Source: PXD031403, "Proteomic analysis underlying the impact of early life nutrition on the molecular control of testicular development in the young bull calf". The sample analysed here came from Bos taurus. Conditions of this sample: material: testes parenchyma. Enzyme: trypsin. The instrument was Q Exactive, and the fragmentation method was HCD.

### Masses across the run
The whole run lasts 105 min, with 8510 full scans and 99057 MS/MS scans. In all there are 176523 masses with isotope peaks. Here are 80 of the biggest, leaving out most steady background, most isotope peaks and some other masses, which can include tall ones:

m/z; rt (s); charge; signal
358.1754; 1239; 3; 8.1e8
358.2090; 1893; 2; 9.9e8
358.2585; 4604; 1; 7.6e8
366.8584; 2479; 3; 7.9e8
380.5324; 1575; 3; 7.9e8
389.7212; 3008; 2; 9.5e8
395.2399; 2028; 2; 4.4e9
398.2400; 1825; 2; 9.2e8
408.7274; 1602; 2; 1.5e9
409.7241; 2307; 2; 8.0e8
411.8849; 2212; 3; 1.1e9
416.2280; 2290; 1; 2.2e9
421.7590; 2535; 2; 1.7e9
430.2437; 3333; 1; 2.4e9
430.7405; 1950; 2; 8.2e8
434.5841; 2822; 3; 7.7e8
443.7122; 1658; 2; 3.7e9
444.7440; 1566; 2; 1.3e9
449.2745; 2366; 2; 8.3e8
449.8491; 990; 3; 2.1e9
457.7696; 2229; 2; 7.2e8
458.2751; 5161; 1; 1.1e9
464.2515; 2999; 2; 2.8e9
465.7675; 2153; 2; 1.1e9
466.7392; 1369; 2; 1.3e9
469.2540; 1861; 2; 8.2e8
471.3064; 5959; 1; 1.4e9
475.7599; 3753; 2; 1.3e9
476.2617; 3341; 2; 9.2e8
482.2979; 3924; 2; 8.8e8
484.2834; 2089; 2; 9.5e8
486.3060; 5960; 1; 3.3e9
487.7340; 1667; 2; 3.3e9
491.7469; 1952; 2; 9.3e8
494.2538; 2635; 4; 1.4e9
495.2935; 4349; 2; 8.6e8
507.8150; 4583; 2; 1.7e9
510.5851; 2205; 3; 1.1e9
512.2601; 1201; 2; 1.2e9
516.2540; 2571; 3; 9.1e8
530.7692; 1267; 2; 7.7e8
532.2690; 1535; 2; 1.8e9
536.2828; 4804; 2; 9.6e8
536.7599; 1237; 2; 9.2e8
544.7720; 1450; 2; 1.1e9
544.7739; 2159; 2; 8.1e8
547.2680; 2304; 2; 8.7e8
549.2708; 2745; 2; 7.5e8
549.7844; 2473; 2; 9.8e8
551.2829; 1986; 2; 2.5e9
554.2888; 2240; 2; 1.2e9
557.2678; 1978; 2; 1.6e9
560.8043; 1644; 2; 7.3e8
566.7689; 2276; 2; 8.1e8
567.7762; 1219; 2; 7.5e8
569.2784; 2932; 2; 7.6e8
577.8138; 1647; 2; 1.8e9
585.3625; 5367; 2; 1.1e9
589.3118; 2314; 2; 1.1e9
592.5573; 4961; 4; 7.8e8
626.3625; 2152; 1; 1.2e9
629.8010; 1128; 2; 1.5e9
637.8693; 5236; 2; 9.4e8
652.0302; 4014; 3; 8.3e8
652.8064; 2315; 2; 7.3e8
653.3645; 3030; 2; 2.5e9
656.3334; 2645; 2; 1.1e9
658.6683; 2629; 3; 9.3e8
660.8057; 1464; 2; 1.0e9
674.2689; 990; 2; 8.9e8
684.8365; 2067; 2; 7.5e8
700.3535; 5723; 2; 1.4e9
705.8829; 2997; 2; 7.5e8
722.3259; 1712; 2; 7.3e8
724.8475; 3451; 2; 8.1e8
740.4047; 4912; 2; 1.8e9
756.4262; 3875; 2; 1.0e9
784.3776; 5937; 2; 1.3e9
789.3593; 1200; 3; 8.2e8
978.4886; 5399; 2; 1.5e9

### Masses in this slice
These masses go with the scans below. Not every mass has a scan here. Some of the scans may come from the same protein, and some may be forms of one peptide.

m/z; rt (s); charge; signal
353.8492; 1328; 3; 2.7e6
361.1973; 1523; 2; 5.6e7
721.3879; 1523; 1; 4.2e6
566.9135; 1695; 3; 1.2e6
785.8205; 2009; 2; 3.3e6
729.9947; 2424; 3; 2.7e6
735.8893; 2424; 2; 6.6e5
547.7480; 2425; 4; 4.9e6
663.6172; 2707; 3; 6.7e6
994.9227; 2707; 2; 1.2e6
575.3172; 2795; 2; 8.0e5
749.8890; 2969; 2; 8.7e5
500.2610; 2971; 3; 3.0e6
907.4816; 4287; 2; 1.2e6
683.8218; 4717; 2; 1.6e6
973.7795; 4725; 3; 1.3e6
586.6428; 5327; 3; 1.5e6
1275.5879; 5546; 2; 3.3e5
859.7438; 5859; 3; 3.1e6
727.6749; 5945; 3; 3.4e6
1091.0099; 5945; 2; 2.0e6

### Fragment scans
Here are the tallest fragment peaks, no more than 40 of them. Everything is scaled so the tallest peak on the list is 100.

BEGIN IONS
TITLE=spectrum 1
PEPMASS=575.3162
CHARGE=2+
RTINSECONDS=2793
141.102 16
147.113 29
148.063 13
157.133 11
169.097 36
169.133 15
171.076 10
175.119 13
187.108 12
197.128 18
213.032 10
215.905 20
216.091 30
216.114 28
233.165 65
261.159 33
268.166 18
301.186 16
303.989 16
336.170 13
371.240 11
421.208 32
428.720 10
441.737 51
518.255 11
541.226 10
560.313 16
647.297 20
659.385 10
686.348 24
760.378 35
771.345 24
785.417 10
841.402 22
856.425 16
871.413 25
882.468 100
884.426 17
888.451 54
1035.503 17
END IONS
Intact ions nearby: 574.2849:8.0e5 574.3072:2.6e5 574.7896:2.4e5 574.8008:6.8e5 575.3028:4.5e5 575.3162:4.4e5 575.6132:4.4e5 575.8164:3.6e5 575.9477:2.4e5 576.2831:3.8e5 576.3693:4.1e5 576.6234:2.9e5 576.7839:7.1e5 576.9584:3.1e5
Sequence: APVPVAEDVPR
Conf.: 0.99
From: Calpastatin (Q9XSX1)
Peak labels: [(175.119, "y1"), (371.240, "y3"), (686.348, "y6"), (785.417, "y7"), (882.468, "y8"), (441.737, "y8^2"), (169.097, "b2"), (268.166, "b3"), (141.102, "a2")]

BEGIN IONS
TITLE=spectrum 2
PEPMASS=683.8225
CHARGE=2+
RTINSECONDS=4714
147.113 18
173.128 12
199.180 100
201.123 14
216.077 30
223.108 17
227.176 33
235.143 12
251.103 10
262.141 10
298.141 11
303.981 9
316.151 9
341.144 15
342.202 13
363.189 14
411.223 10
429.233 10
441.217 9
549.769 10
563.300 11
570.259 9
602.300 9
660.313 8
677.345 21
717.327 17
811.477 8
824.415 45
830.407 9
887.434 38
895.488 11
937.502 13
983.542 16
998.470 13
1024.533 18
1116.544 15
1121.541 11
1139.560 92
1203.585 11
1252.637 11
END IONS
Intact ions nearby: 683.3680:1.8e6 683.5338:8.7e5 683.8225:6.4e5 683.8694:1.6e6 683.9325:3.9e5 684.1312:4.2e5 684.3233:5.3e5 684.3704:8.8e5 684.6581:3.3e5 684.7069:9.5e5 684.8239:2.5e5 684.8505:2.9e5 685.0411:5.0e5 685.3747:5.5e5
Sequence: YSTQGLFEYMK
Conf.: 0.99
From: Tubulin-specific chaperone D (TBCD, Q28205)
Peak labels: [(147.113, "y1"), (441.217, "y3"), (570.259, "y4"), (717.327, "y5"), (830.407, "y6"), (887.434, "y7"), (1116.544, "y9"), (251.103, "b2"), (998.470, "y8-NH3"), (549.769, "y9-H2O^2"), (223.108, "a2")]

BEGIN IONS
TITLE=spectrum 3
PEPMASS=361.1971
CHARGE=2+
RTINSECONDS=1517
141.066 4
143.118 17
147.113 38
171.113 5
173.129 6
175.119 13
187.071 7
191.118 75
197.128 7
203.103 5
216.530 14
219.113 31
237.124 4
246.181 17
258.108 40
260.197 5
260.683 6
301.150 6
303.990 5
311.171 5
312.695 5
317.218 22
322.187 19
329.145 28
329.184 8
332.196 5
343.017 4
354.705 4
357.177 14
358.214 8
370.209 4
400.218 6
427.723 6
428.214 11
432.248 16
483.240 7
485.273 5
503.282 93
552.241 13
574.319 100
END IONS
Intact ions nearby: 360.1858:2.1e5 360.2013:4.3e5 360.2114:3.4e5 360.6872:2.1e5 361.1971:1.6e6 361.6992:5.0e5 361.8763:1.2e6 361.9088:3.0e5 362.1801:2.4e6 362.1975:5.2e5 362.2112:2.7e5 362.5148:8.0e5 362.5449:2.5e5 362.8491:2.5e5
Sequence: FAADAVK
Conf.: 0.99
From: Transaldolase (TALDO1, Q2TBL6)
Peak labels: [(147.113, "y1"), (246.181, "y2"), (317.218, "y3"), (432.248, "y4"), (503.282, "y5"), (574.319, "y6"), (219.113, "b2"), (485.273, "y5-H2O"), (191.118, "a2"), (143.118, "internal AV-CO"), (171.113, "internal AV"), (187.071, "internal AD"), (258.108, "internal AAD"), (329.145, "internal AADA"), (357.177, "internal ADAV")]

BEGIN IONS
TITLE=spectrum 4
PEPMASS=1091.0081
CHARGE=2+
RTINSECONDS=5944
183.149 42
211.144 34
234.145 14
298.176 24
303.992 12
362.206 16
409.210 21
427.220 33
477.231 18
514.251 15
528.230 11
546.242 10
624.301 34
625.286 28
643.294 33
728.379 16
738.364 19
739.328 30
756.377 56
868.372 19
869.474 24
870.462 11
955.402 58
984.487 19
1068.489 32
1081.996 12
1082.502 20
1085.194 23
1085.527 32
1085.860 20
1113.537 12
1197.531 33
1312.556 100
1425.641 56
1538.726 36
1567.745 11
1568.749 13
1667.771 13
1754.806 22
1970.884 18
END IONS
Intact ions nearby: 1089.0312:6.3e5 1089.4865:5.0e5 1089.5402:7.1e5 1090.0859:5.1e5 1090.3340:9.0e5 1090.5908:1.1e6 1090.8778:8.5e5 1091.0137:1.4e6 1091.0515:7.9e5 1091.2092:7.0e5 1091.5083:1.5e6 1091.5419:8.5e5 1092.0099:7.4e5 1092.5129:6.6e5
Sequence: PLSESELIDELSEDFDQSK
Conf.: 0.99
From: Calpastatin (Q9XSX1)
Peak labels: [(234.145, "y2"), (362.206, "y3"), (477.231, "y4"), (624.301, "y5"), (739.328, "y6"), (868.372, "y7"), (955.402, "y8"), (1068.489, "y9"), (1197.531, "y10"), (1312.556, "y11"), (1425.641, "y12"), (1538.726, "y13"), (1667.771, "y14"), (1754.806, "y15"), (1970.884, "y17"), (211.144, "b2"), (298.176, "b3"), (427.220, "b4"), (514.251, "b5"), (643.294, "b6"), (756.377, "b7"), (984.487, "b9"), (1113.537, "b10"), (409.210, "b4-H2O"), (625.286, "b6-H2O"), (738.364, "b7-H2O"), (183.149, "a2"), (728.379, "a7"), (1081.996, "precursor-H2O^2"), (1082.502, "precursor-NH3^2")]

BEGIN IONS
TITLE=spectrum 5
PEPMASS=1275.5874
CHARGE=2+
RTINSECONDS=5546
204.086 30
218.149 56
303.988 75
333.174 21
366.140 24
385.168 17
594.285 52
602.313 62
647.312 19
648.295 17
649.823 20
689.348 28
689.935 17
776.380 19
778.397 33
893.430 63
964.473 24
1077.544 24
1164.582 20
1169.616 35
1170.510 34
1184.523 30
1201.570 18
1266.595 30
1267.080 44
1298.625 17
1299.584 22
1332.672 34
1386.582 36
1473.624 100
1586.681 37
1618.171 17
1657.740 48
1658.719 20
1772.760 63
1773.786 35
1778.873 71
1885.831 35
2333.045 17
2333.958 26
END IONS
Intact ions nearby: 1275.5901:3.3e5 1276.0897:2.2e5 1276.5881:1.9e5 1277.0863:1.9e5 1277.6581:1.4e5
Sequence: PLGPNDAIDALSSDFTC(+57.02)SSPTADAK
Conf.: 0.99
From: Calpastatin (Q9XSX1)
Peak labels: [(218.149, "y2"), (333.174, "y3"), (602.313, "y6"), (689.348, "y7"), (776.380, "y8"), (1184.523, "y11"), (1386.582, "y13"), (1473.624, "y14"), (1586.681, "y15"), (1657.740, "y16"), (1772.760, "y17"), (1885.831, "y18"), (1170.510, "y23^2"), (594.285, "b6"), (778.397, "b8"), (893.430, "b9"), (964.473, "b10"), (1077.544, "b11"), (1164.582, "b12"), (2333.045, "b23"), (647.312, "b7-H2O"), (648.295, "b7-NH3"), (1266.595, "precursor-H2O^2"), (1267.080, "precursor-NH3^2"), (385.168, "internal PTAD")]

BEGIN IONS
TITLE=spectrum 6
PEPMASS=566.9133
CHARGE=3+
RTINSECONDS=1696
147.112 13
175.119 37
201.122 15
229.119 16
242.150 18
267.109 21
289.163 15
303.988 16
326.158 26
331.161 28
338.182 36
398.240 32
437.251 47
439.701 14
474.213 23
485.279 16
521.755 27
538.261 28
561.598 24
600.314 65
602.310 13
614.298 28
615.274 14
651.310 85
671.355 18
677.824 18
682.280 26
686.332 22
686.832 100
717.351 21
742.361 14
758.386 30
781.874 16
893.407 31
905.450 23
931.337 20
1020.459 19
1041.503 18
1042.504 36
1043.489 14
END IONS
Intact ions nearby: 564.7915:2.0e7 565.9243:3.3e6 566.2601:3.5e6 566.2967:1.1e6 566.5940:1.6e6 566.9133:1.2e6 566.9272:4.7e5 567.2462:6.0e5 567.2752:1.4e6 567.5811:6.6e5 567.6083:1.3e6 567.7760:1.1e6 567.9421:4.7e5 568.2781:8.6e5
Sequence: KC(+57.02)GEDEETVPSEYR
Conf.: 0.60
From: Calpastatin (Q9XSX1), if the peptide is right
Peak labels: [(175.119, "y1"), (338.182, "y2"), (651.310, "y5"), (326.158, "y5^2"), (931.337, "b8-H2O")]

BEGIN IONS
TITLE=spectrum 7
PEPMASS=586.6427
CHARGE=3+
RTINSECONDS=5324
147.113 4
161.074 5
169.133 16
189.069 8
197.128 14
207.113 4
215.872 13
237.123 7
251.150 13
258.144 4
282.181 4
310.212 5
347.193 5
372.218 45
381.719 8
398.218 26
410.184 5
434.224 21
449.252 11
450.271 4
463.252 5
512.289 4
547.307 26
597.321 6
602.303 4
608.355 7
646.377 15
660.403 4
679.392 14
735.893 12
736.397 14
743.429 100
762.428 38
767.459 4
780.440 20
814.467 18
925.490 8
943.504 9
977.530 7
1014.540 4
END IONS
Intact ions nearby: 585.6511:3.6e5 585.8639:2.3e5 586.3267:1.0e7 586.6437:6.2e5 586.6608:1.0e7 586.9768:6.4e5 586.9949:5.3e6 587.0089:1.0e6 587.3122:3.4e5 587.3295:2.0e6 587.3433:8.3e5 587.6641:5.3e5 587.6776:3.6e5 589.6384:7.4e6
Sequence: GMVPDDAVEALAGSLGKK
Conf.: 0.60
From: Calpastatin (Q9XSX1), if the peptide is right
Peak labels: [(147.113, "y1"), (660.403, "y7"), (735.893, "y15^2"), (189.069, "b2"), (161.074, "a2"), (736.397, "y15^2 isotope")]
Likely co-fragmented peptide: IHFPLATYAPVISAEK [z=3] - b2 251.150, y3 347.193, b3 398.218, y4 434.224, y5 547.307, b5 608.355, y6 646.377, b6 679.392, y7 743.429, b7 780.440, y8 814.467, b8 943.504, y9 977.530, b9 1014.540

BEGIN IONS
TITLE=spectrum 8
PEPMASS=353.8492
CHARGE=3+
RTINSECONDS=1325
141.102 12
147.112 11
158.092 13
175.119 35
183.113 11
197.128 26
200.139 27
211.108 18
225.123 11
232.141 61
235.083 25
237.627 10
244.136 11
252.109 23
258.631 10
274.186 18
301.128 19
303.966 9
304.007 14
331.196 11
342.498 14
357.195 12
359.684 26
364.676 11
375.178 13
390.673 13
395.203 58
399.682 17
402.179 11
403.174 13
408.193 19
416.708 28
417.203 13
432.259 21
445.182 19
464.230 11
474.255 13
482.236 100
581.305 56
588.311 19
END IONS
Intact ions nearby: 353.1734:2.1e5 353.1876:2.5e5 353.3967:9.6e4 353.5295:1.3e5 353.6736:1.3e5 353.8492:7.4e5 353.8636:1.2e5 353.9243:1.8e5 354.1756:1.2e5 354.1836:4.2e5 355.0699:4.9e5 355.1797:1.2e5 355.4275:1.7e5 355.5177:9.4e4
Sequence: NLNHVSYGR
Conf.: 0.99
From: Glutamate dehydrogenase 1, mitochondrial (GLUD1, P00366)
Peak labels: [(175.119, "y1"), (232.141, "y2"), (395.203, "y3"), (482.236, "y4"), (581.305, "y5"), (359.684, "y6^2"), (416.708, "y7^2"), (158.092, "y1-NH3"), (464.230, "y4-H2O"), (408.193, "y7-NH3^2"), (211.108, "b2-NH3"), (200.139, "a2"), (252.109, "internal NH")]

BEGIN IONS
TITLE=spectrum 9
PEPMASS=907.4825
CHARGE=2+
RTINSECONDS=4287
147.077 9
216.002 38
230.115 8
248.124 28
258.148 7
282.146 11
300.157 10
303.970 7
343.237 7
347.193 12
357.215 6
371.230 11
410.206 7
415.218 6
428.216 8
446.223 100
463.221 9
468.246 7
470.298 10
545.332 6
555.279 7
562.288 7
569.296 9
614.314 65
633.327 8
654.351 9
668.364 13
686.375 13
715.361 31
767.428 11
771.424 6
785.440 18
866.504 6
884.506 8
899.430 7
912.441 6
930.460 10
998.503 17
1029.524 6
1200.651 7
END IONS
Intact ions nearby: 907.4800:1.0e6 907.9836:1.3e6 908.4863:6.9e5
Sequence: LSAVVSEVVSQTPAPTTQ
Conf.: 0.99
From: Calpastatin (Q9XSX1)
Peak labels: [(147.077, "y1"), (248.124, "y2"), (446.223, "y4"), (614.314, "y6"), (715.361, "y7"), (930.460, "y9"), (1029.524, "y10"), (371.230, "b4"), (470.298, "b5"), (686.375, "b7"), (785.440, "b8"), (884.506, "b9"), (1200.651, "b12"), (230.115, "y2-H2O"), (428.216, "y4-H2O"), (912.441, "y9-H2O"), (668.364, "b7-H2O"), (767.428, "b8-H2O"), (866.504, "b9-H2O"), (343.237, "a4"), (282.146, "internal PTT-H2O"), (300.157, "internal PTT"), (357.215, "internal SAVV"), (415.218, "internal VVSE"), (468.246, "internal PAPTT")]

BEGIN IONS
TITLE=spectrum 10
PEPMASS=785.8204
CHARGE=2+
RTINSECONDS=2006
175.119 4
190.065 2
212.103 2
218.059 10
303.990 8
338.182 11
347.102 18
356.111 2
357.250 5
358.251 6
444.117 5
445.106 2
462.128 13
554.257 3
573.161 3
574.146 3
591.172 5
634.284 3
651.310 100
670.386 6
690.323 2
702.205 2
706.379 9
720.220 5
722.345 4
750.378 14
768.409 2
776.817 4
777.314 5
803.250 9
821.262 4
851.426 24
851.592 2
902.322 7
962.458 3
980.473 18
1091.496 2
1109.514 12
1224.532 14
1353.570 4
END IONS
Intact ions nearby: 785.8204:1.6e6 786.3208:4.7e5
Sequence: C(+57.02)GEDEETVPSEYR
Conf.: 0.99
From: Calpastatin (Q9XSX1)
Peak labels: [(175.119, "y1"), (338.182, "y2"), (554.257, "y4"), (651.310, "y5"), (750.378, "y6"), (851.426, "y7"), (980.473, "y8"), (1109.514, "y9"), (1224.532, "y10"), (1353.570, "y11"), (218.059, "b2"), (347.102, "b3"), (462.128, "b4"), (591.172, "b5"), (720.220, "b6"), (821.262, "b7"), (634.284, "y5-NH3"), (962.458, "y8-H2O"), (1091.496, "y9-H2O"), (444.117, "b4-H2O"), (573.161, "b5-H2O"), (702.205, "b6-H2O"), (803.250, "b7-H2O"), (902.322, "b8-H2O"), (190.065, "a2"), (776.817, "precursor-H2O^2"), (777.314, "precursor-NH3^2")]

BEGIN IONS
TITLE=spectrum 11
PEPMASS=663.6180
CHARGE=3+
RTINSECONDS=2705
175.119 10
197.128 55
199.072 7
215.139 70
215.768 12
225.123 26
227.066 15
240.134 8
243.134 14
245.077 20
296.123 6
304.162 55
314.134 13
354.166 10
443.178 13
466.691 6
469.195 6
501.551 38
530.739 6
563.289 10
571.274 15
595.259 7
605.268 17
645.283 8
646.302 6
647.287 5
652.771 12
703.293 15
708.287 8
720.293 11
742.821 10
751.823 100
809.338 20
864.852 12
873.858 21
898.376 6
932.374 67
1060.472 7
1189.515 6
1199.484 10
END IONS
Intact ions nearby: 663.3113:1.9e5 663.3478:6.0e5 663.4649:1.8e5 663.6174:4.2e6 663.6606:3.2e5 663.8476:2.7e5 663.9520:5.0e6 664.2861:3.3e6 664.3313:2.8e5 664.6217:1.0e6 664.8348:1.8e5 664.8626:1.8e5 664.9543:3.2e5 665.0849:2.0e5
Sequence: EIEDPTDEKPDDWDER
Conf.: 0.99
From: Calmegin (CLGN, Q3SYT6)
Peak labels: [(175.119, "y1"), (304.162, "y2"), (605.268, "y4"), (720.293, "y5"), (932.374, "y7"), (466.691, "y7^2"), (1060.472, "y8"), (530.739, "y8^2"), (1189.515, "y9"), (595.259, "y9^2"), (652.771, "y10^2"), (703.293, "y11^2"), (751.823, "y12^2"), (809.338, "y13^2"), (873.858, "y14^2"), (243.134, "b2"), (742.821, "y12-H2O^2"), (864.852, "y14-H2O^2"), (225.123, "b2-H2O"), (354.166, "b3-H2O"), (469.195, "b4-H2O"), (215.139, "a2"), (227.066, "internal ED-H2O"), (245.077, "internal ED"), (296.123, "internal DPT-H2O"), (314.134, "internal DPT"), (443.178, "internal EDPT"), (571.274, "internal PTDEK")]

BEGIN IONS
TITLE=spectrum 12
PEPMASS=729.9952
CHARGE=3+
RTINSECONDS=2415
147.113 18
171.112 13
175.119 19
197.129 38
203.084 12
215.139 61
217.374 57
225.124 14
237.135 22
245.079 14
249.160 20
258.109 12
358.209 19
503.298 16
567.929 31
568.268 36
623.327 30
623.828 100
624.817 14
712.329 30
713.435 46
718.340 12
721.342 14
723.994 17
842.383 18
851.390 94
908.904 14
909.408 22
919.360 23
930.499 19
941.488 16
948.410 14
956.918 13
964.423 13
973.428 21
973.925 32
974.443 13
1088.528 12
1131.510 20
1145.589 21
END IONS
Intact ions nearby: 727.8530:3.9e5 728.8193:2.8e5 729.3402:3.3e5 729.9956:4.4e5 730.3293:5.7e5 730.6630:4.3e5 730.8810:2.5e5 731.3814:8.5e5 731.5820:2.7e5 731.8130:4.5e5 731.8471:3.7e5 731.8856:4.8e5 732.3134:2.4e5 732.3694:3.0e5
Relative to scan 11, the neutral mass is about 199.13 Da heavier. Shifted by that mass, divided by the ion's charge: scan 11's y2 to 503.298 (y4 here), y7 to 1131.510 (y9 here), y12^2 to 851.390 (y14^2 here), y13^2 to 908.904 (y15^2 here), y14^2 to 973.428 (y16^2 here).
Sequence: EIEDPTDEKPDDWDERAK
Conf.: 0.90
From: Calmegin (CLGN, Q3SYT6)
Peak labels: [(147.113, "y1"), (503.298, "y4"), (1131.510, "y9"), (851.390, "y14^2"), (908.904, "y15^2"), (973.428, "y16^2"), (842.383, "y14-H2O^2"), (964.423, "y16-H2O^2"), (225.124, "b2-H2O"), (215.139, "a2"), (723.994, "precursor-H2O^3"), (909.408, "y15^2 isotope"), (973.925, "y16^2 isotope")]

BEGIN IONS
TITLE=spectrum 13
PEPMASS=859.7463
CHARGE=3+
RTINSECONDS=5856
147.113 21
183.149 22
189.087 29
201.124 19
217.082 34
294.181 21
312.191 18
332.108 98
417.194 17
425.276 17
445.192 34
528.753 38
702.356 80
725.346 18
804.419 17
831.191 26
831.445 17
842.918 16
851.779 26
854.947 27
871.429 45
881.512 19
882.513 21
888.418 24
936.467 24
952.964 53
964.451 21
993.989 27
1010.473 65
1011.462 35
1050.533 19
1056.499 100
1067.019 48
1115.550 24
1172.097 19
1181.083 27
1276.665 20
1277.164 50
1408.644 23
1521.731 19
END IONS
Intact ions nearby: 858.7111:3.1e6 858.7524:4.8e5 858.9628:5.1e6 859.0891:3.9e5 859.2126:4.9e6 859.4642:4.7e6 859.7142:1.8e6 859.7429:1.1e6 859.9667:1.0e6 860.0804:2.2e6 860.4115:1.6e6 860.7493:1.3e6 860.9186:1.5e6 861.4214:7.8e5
Sequence: SEDLLDYGPFRDIPAYSQDTFK
Conf.: 0.99
From: Dolichyl-diphosphooligosaccharide--protein glycosyltransferase subunit 1 (RPN1, A0AAA9TFB6)
Peak labels: [(147.113, "y1"), (294.181, "y2"), (725.346, "y6"), (888.418, "y7"), (1056.499, "y9"), (528.753, "y9^2"), (842.918, "y14^2"), (871.429, "y15^2"), (952.964, "y16^2"), (1010.473, "y17^2"), (1067.019, "y18^2"), (1181.083, "y20^2"), (217.082, "b2"), (332.108, "b3"), (445.192, "b4"), (1408.644, "b12"), (1521.731, "b13"), (189.087, "a2")]

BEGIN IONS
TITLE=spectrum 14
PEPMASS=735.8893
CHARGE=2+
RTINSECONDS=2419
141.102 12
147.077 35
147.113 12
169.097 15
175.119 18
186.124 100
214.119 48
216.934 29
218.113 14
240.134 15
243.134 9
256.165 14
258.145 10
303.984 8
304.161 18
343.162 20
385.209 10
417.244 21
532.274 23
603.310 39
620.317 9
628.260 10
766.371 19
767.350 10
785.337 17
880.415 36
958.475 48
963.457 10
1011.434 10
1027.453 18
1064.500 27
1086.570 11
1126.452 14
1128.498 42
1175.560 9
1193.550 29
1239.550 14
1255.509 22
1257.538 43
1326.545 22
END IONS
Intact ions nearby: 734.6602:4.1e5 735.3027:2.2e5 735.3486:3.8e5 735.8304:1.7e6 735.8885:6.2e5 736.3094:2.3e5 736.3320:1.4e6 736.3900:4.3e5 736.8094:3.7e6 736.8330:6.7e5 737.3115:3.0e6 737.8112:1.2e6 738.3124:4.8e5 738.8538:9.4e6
Sequence: AALEKPVDLEEEK
Conf.: 0.90
From: Calmegin (CLGN, Q3SYT6)
Peak labels: [(147.113, "y1"), (958.475, "y8"), (1086.570, "y9"), (256.165, "b3"), (385.209, "b4"), (258.145, "y2-H2O")]
Likely co-fragmented peptide: NVETM(+15.99)NYADIER [z=2] - y1 175.119, b2 214.119, y2 304.161, b3 343.162, y3 417.244, y4 532.274, y5 603.310, y6 766.371, y7 880.415, y8 1027.453, y9 1128.498, y10 1257.538

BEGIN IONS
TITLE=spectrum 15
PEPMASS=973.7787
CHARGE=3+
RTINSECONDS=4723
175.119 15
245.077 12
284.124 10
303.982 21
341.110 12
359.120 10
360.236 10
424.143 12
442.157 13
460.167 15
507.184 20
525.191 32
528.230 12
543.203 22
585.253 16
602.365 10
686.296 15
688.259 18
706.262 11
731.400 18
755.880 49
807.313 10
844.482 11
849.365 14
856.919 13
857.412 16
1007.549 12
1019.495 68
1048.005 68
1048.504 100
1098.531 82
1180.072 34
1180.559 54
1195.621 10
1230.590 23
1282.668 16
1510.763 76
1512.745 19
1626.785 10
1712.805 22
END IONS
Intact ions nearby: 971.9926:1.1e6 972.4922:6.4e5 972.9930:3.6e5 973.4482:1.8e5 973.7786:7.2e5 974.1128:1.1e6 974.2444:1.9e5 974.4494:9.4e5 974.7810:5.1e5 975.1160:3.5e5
Sequence: EDNTTYTGPEVSDPMSSTYIEELGKR
Conf.: 0.99
From: Calpastatin (Q9XSX1)
Peak labels: [(175.119, "y1"), (360.236, "y3"), (602.365, "y5"), (731.400, "y6"), (844.482, "y7"), (1007.549, "y8"), (1195.621, "y10"), (1282.668, "y11"), (1510.763, "y13"), (755.880, "y13^2"), (1712.805, "y15"), (856.919, "y15^2"), (1019.495, "y18^2"), (1048.005, "y19^2"), (1098.531, "y20^2"), (1180.072, "y21^2"), (1230.590, "y22^2"), (245.077, "b2"), (359.120, "b3"), (460.167, "b4"), (341.110, "b3-H2O"), (442.157, "b4-H2O"), (543.203, "b5-H2O"), (706.262, "b6-H2O"), (807.313, "b7-H2O"), (284.124, "internal GPE"), (528.230, "internal PEVSD"), (1048.504, "y19^2 isotope")]

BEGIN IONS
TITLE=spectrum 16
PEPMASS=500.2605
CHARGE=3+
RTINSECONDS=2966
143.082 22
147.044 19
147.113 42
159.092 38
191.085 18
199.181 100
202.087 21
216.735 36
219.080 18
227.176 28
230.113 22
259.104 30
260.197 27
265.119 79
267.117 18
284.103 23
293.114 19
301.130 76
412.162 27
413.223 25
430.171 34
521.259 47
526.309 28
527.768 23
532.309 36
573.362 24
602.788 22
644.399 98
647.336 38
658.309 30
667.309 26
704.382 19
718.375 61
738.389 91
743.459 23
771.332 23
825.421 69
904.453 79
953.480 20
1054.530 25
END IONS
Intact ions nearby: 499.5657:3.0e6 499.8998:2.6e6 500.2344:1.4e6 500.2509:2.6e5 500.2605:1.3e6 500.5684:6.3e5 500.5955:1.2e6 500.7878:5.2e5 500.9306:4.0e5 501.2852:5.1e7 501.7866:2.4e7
Sequence: LLSMTQSPDLHTR
Conf.: 0.99
From: Tubulin-specific chaperone D (TBCD, Q28205)
Peak labels: [(413.223, "y3"), (526.309, "y4"), (738.389, "y6"), (825.421, "y7"), (953.480, "y8"), (1054.530, "y9"), (527.768, "y9^2"), (227.176, "b2"), (199.181, "a2")]
Likely co-fragmented peptide: YEYHWADGTNIK [z=3] - y1 147.113, y2 260.197, b2 293.114, y5 532.309, y6 647.336, y7 718.375, y8 904.453

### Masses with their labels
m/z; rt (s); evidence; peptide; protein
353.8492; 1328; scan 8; NLNHVSYGR; GLUD1
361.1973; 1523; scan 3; FAADAVK; TALDO1
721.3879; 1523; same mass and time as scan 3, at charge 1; FAADAVK; TALDO1
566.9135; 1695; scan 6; KC(+57.02)GEDEETVPSEYR (uncertain); Calpastatin (Q9XSX1), if the peptide is right
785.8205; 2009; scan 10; C(+57.02)GEDEETVPSEYR; Calpastatin (Q9XSX1)
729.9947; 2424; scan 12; EIEDPTDEKPDDWDERAK; CLGN
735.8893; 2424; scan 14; AALEKPVDLEEEK; CLGN
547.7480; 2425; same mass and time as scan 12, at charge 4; EIEDPTDEKPDDWDERAK; CLGN
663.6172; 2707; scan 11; EIEDPTDEKPDDWDER; CLGN
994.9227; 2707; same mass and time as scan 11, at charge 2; EIEDPTDEKPDDWDER; CLGN
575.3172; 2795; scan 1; APVPVAEDVPR; Calpastatin (Q9XSX1)
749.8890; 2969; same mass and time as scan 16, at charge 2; LLSMTQSPDLHTR; TBCD
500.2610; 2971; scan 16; LLSMTQSPDLHTR; TBCD
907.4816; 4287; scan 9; LSAVVSEVVSQTPAPTTQ; Calpastatin (Q9XSX1)
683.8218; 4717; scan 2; YSTQGLFEYMK; TBCD
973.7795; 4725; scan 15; EDNTTYTGPEVSDPMSSTYIEELGKR; Calpastatin (Q9XSX1)
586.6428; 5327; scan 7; GMVPDDAVEALAGSLGKK (uncertain); Calpastatin (Q9XSX1), if the peptide is right
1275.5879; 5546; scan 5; PLGPNDAIDALSSDFTC(+57.02)SSPTADAK; Calpastatin (Q9XSX1)
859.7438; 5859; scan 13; SEDLLDYGPFRDIPAYSQDTFK; RPN1
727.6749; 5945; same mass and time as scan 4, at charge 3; PLSESELIDELSEDFDQSK; Calpastatin (Q9XSX1)
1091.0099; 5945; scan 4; PLSESELIDELSEDFDQSK; Calpastatin (Q9XSX1)

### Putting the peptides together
- Scans 1, 4, 5, 9, 10 and 15: 6 peptides of Calpastatin (Q9XSX1). These scans cover residues 242-267, 295-319, 399-411, 433-451, 470-480 and 606-623 of its 786 residues. Scans 6 and 7 may belong here too.
- Scans 2 and 16: 2 peptides of Tubulin-specific chaperone D (TBCD, Q28205). These scans cover residues 613-625 and 1008-1018 of its 1199 residues.
- Scans 11, 12 and 14: 3 peptides of Calmegin (CLGN, Q3SYT6). These scans cover residues 262-279 and 524-536 of its 606 residues.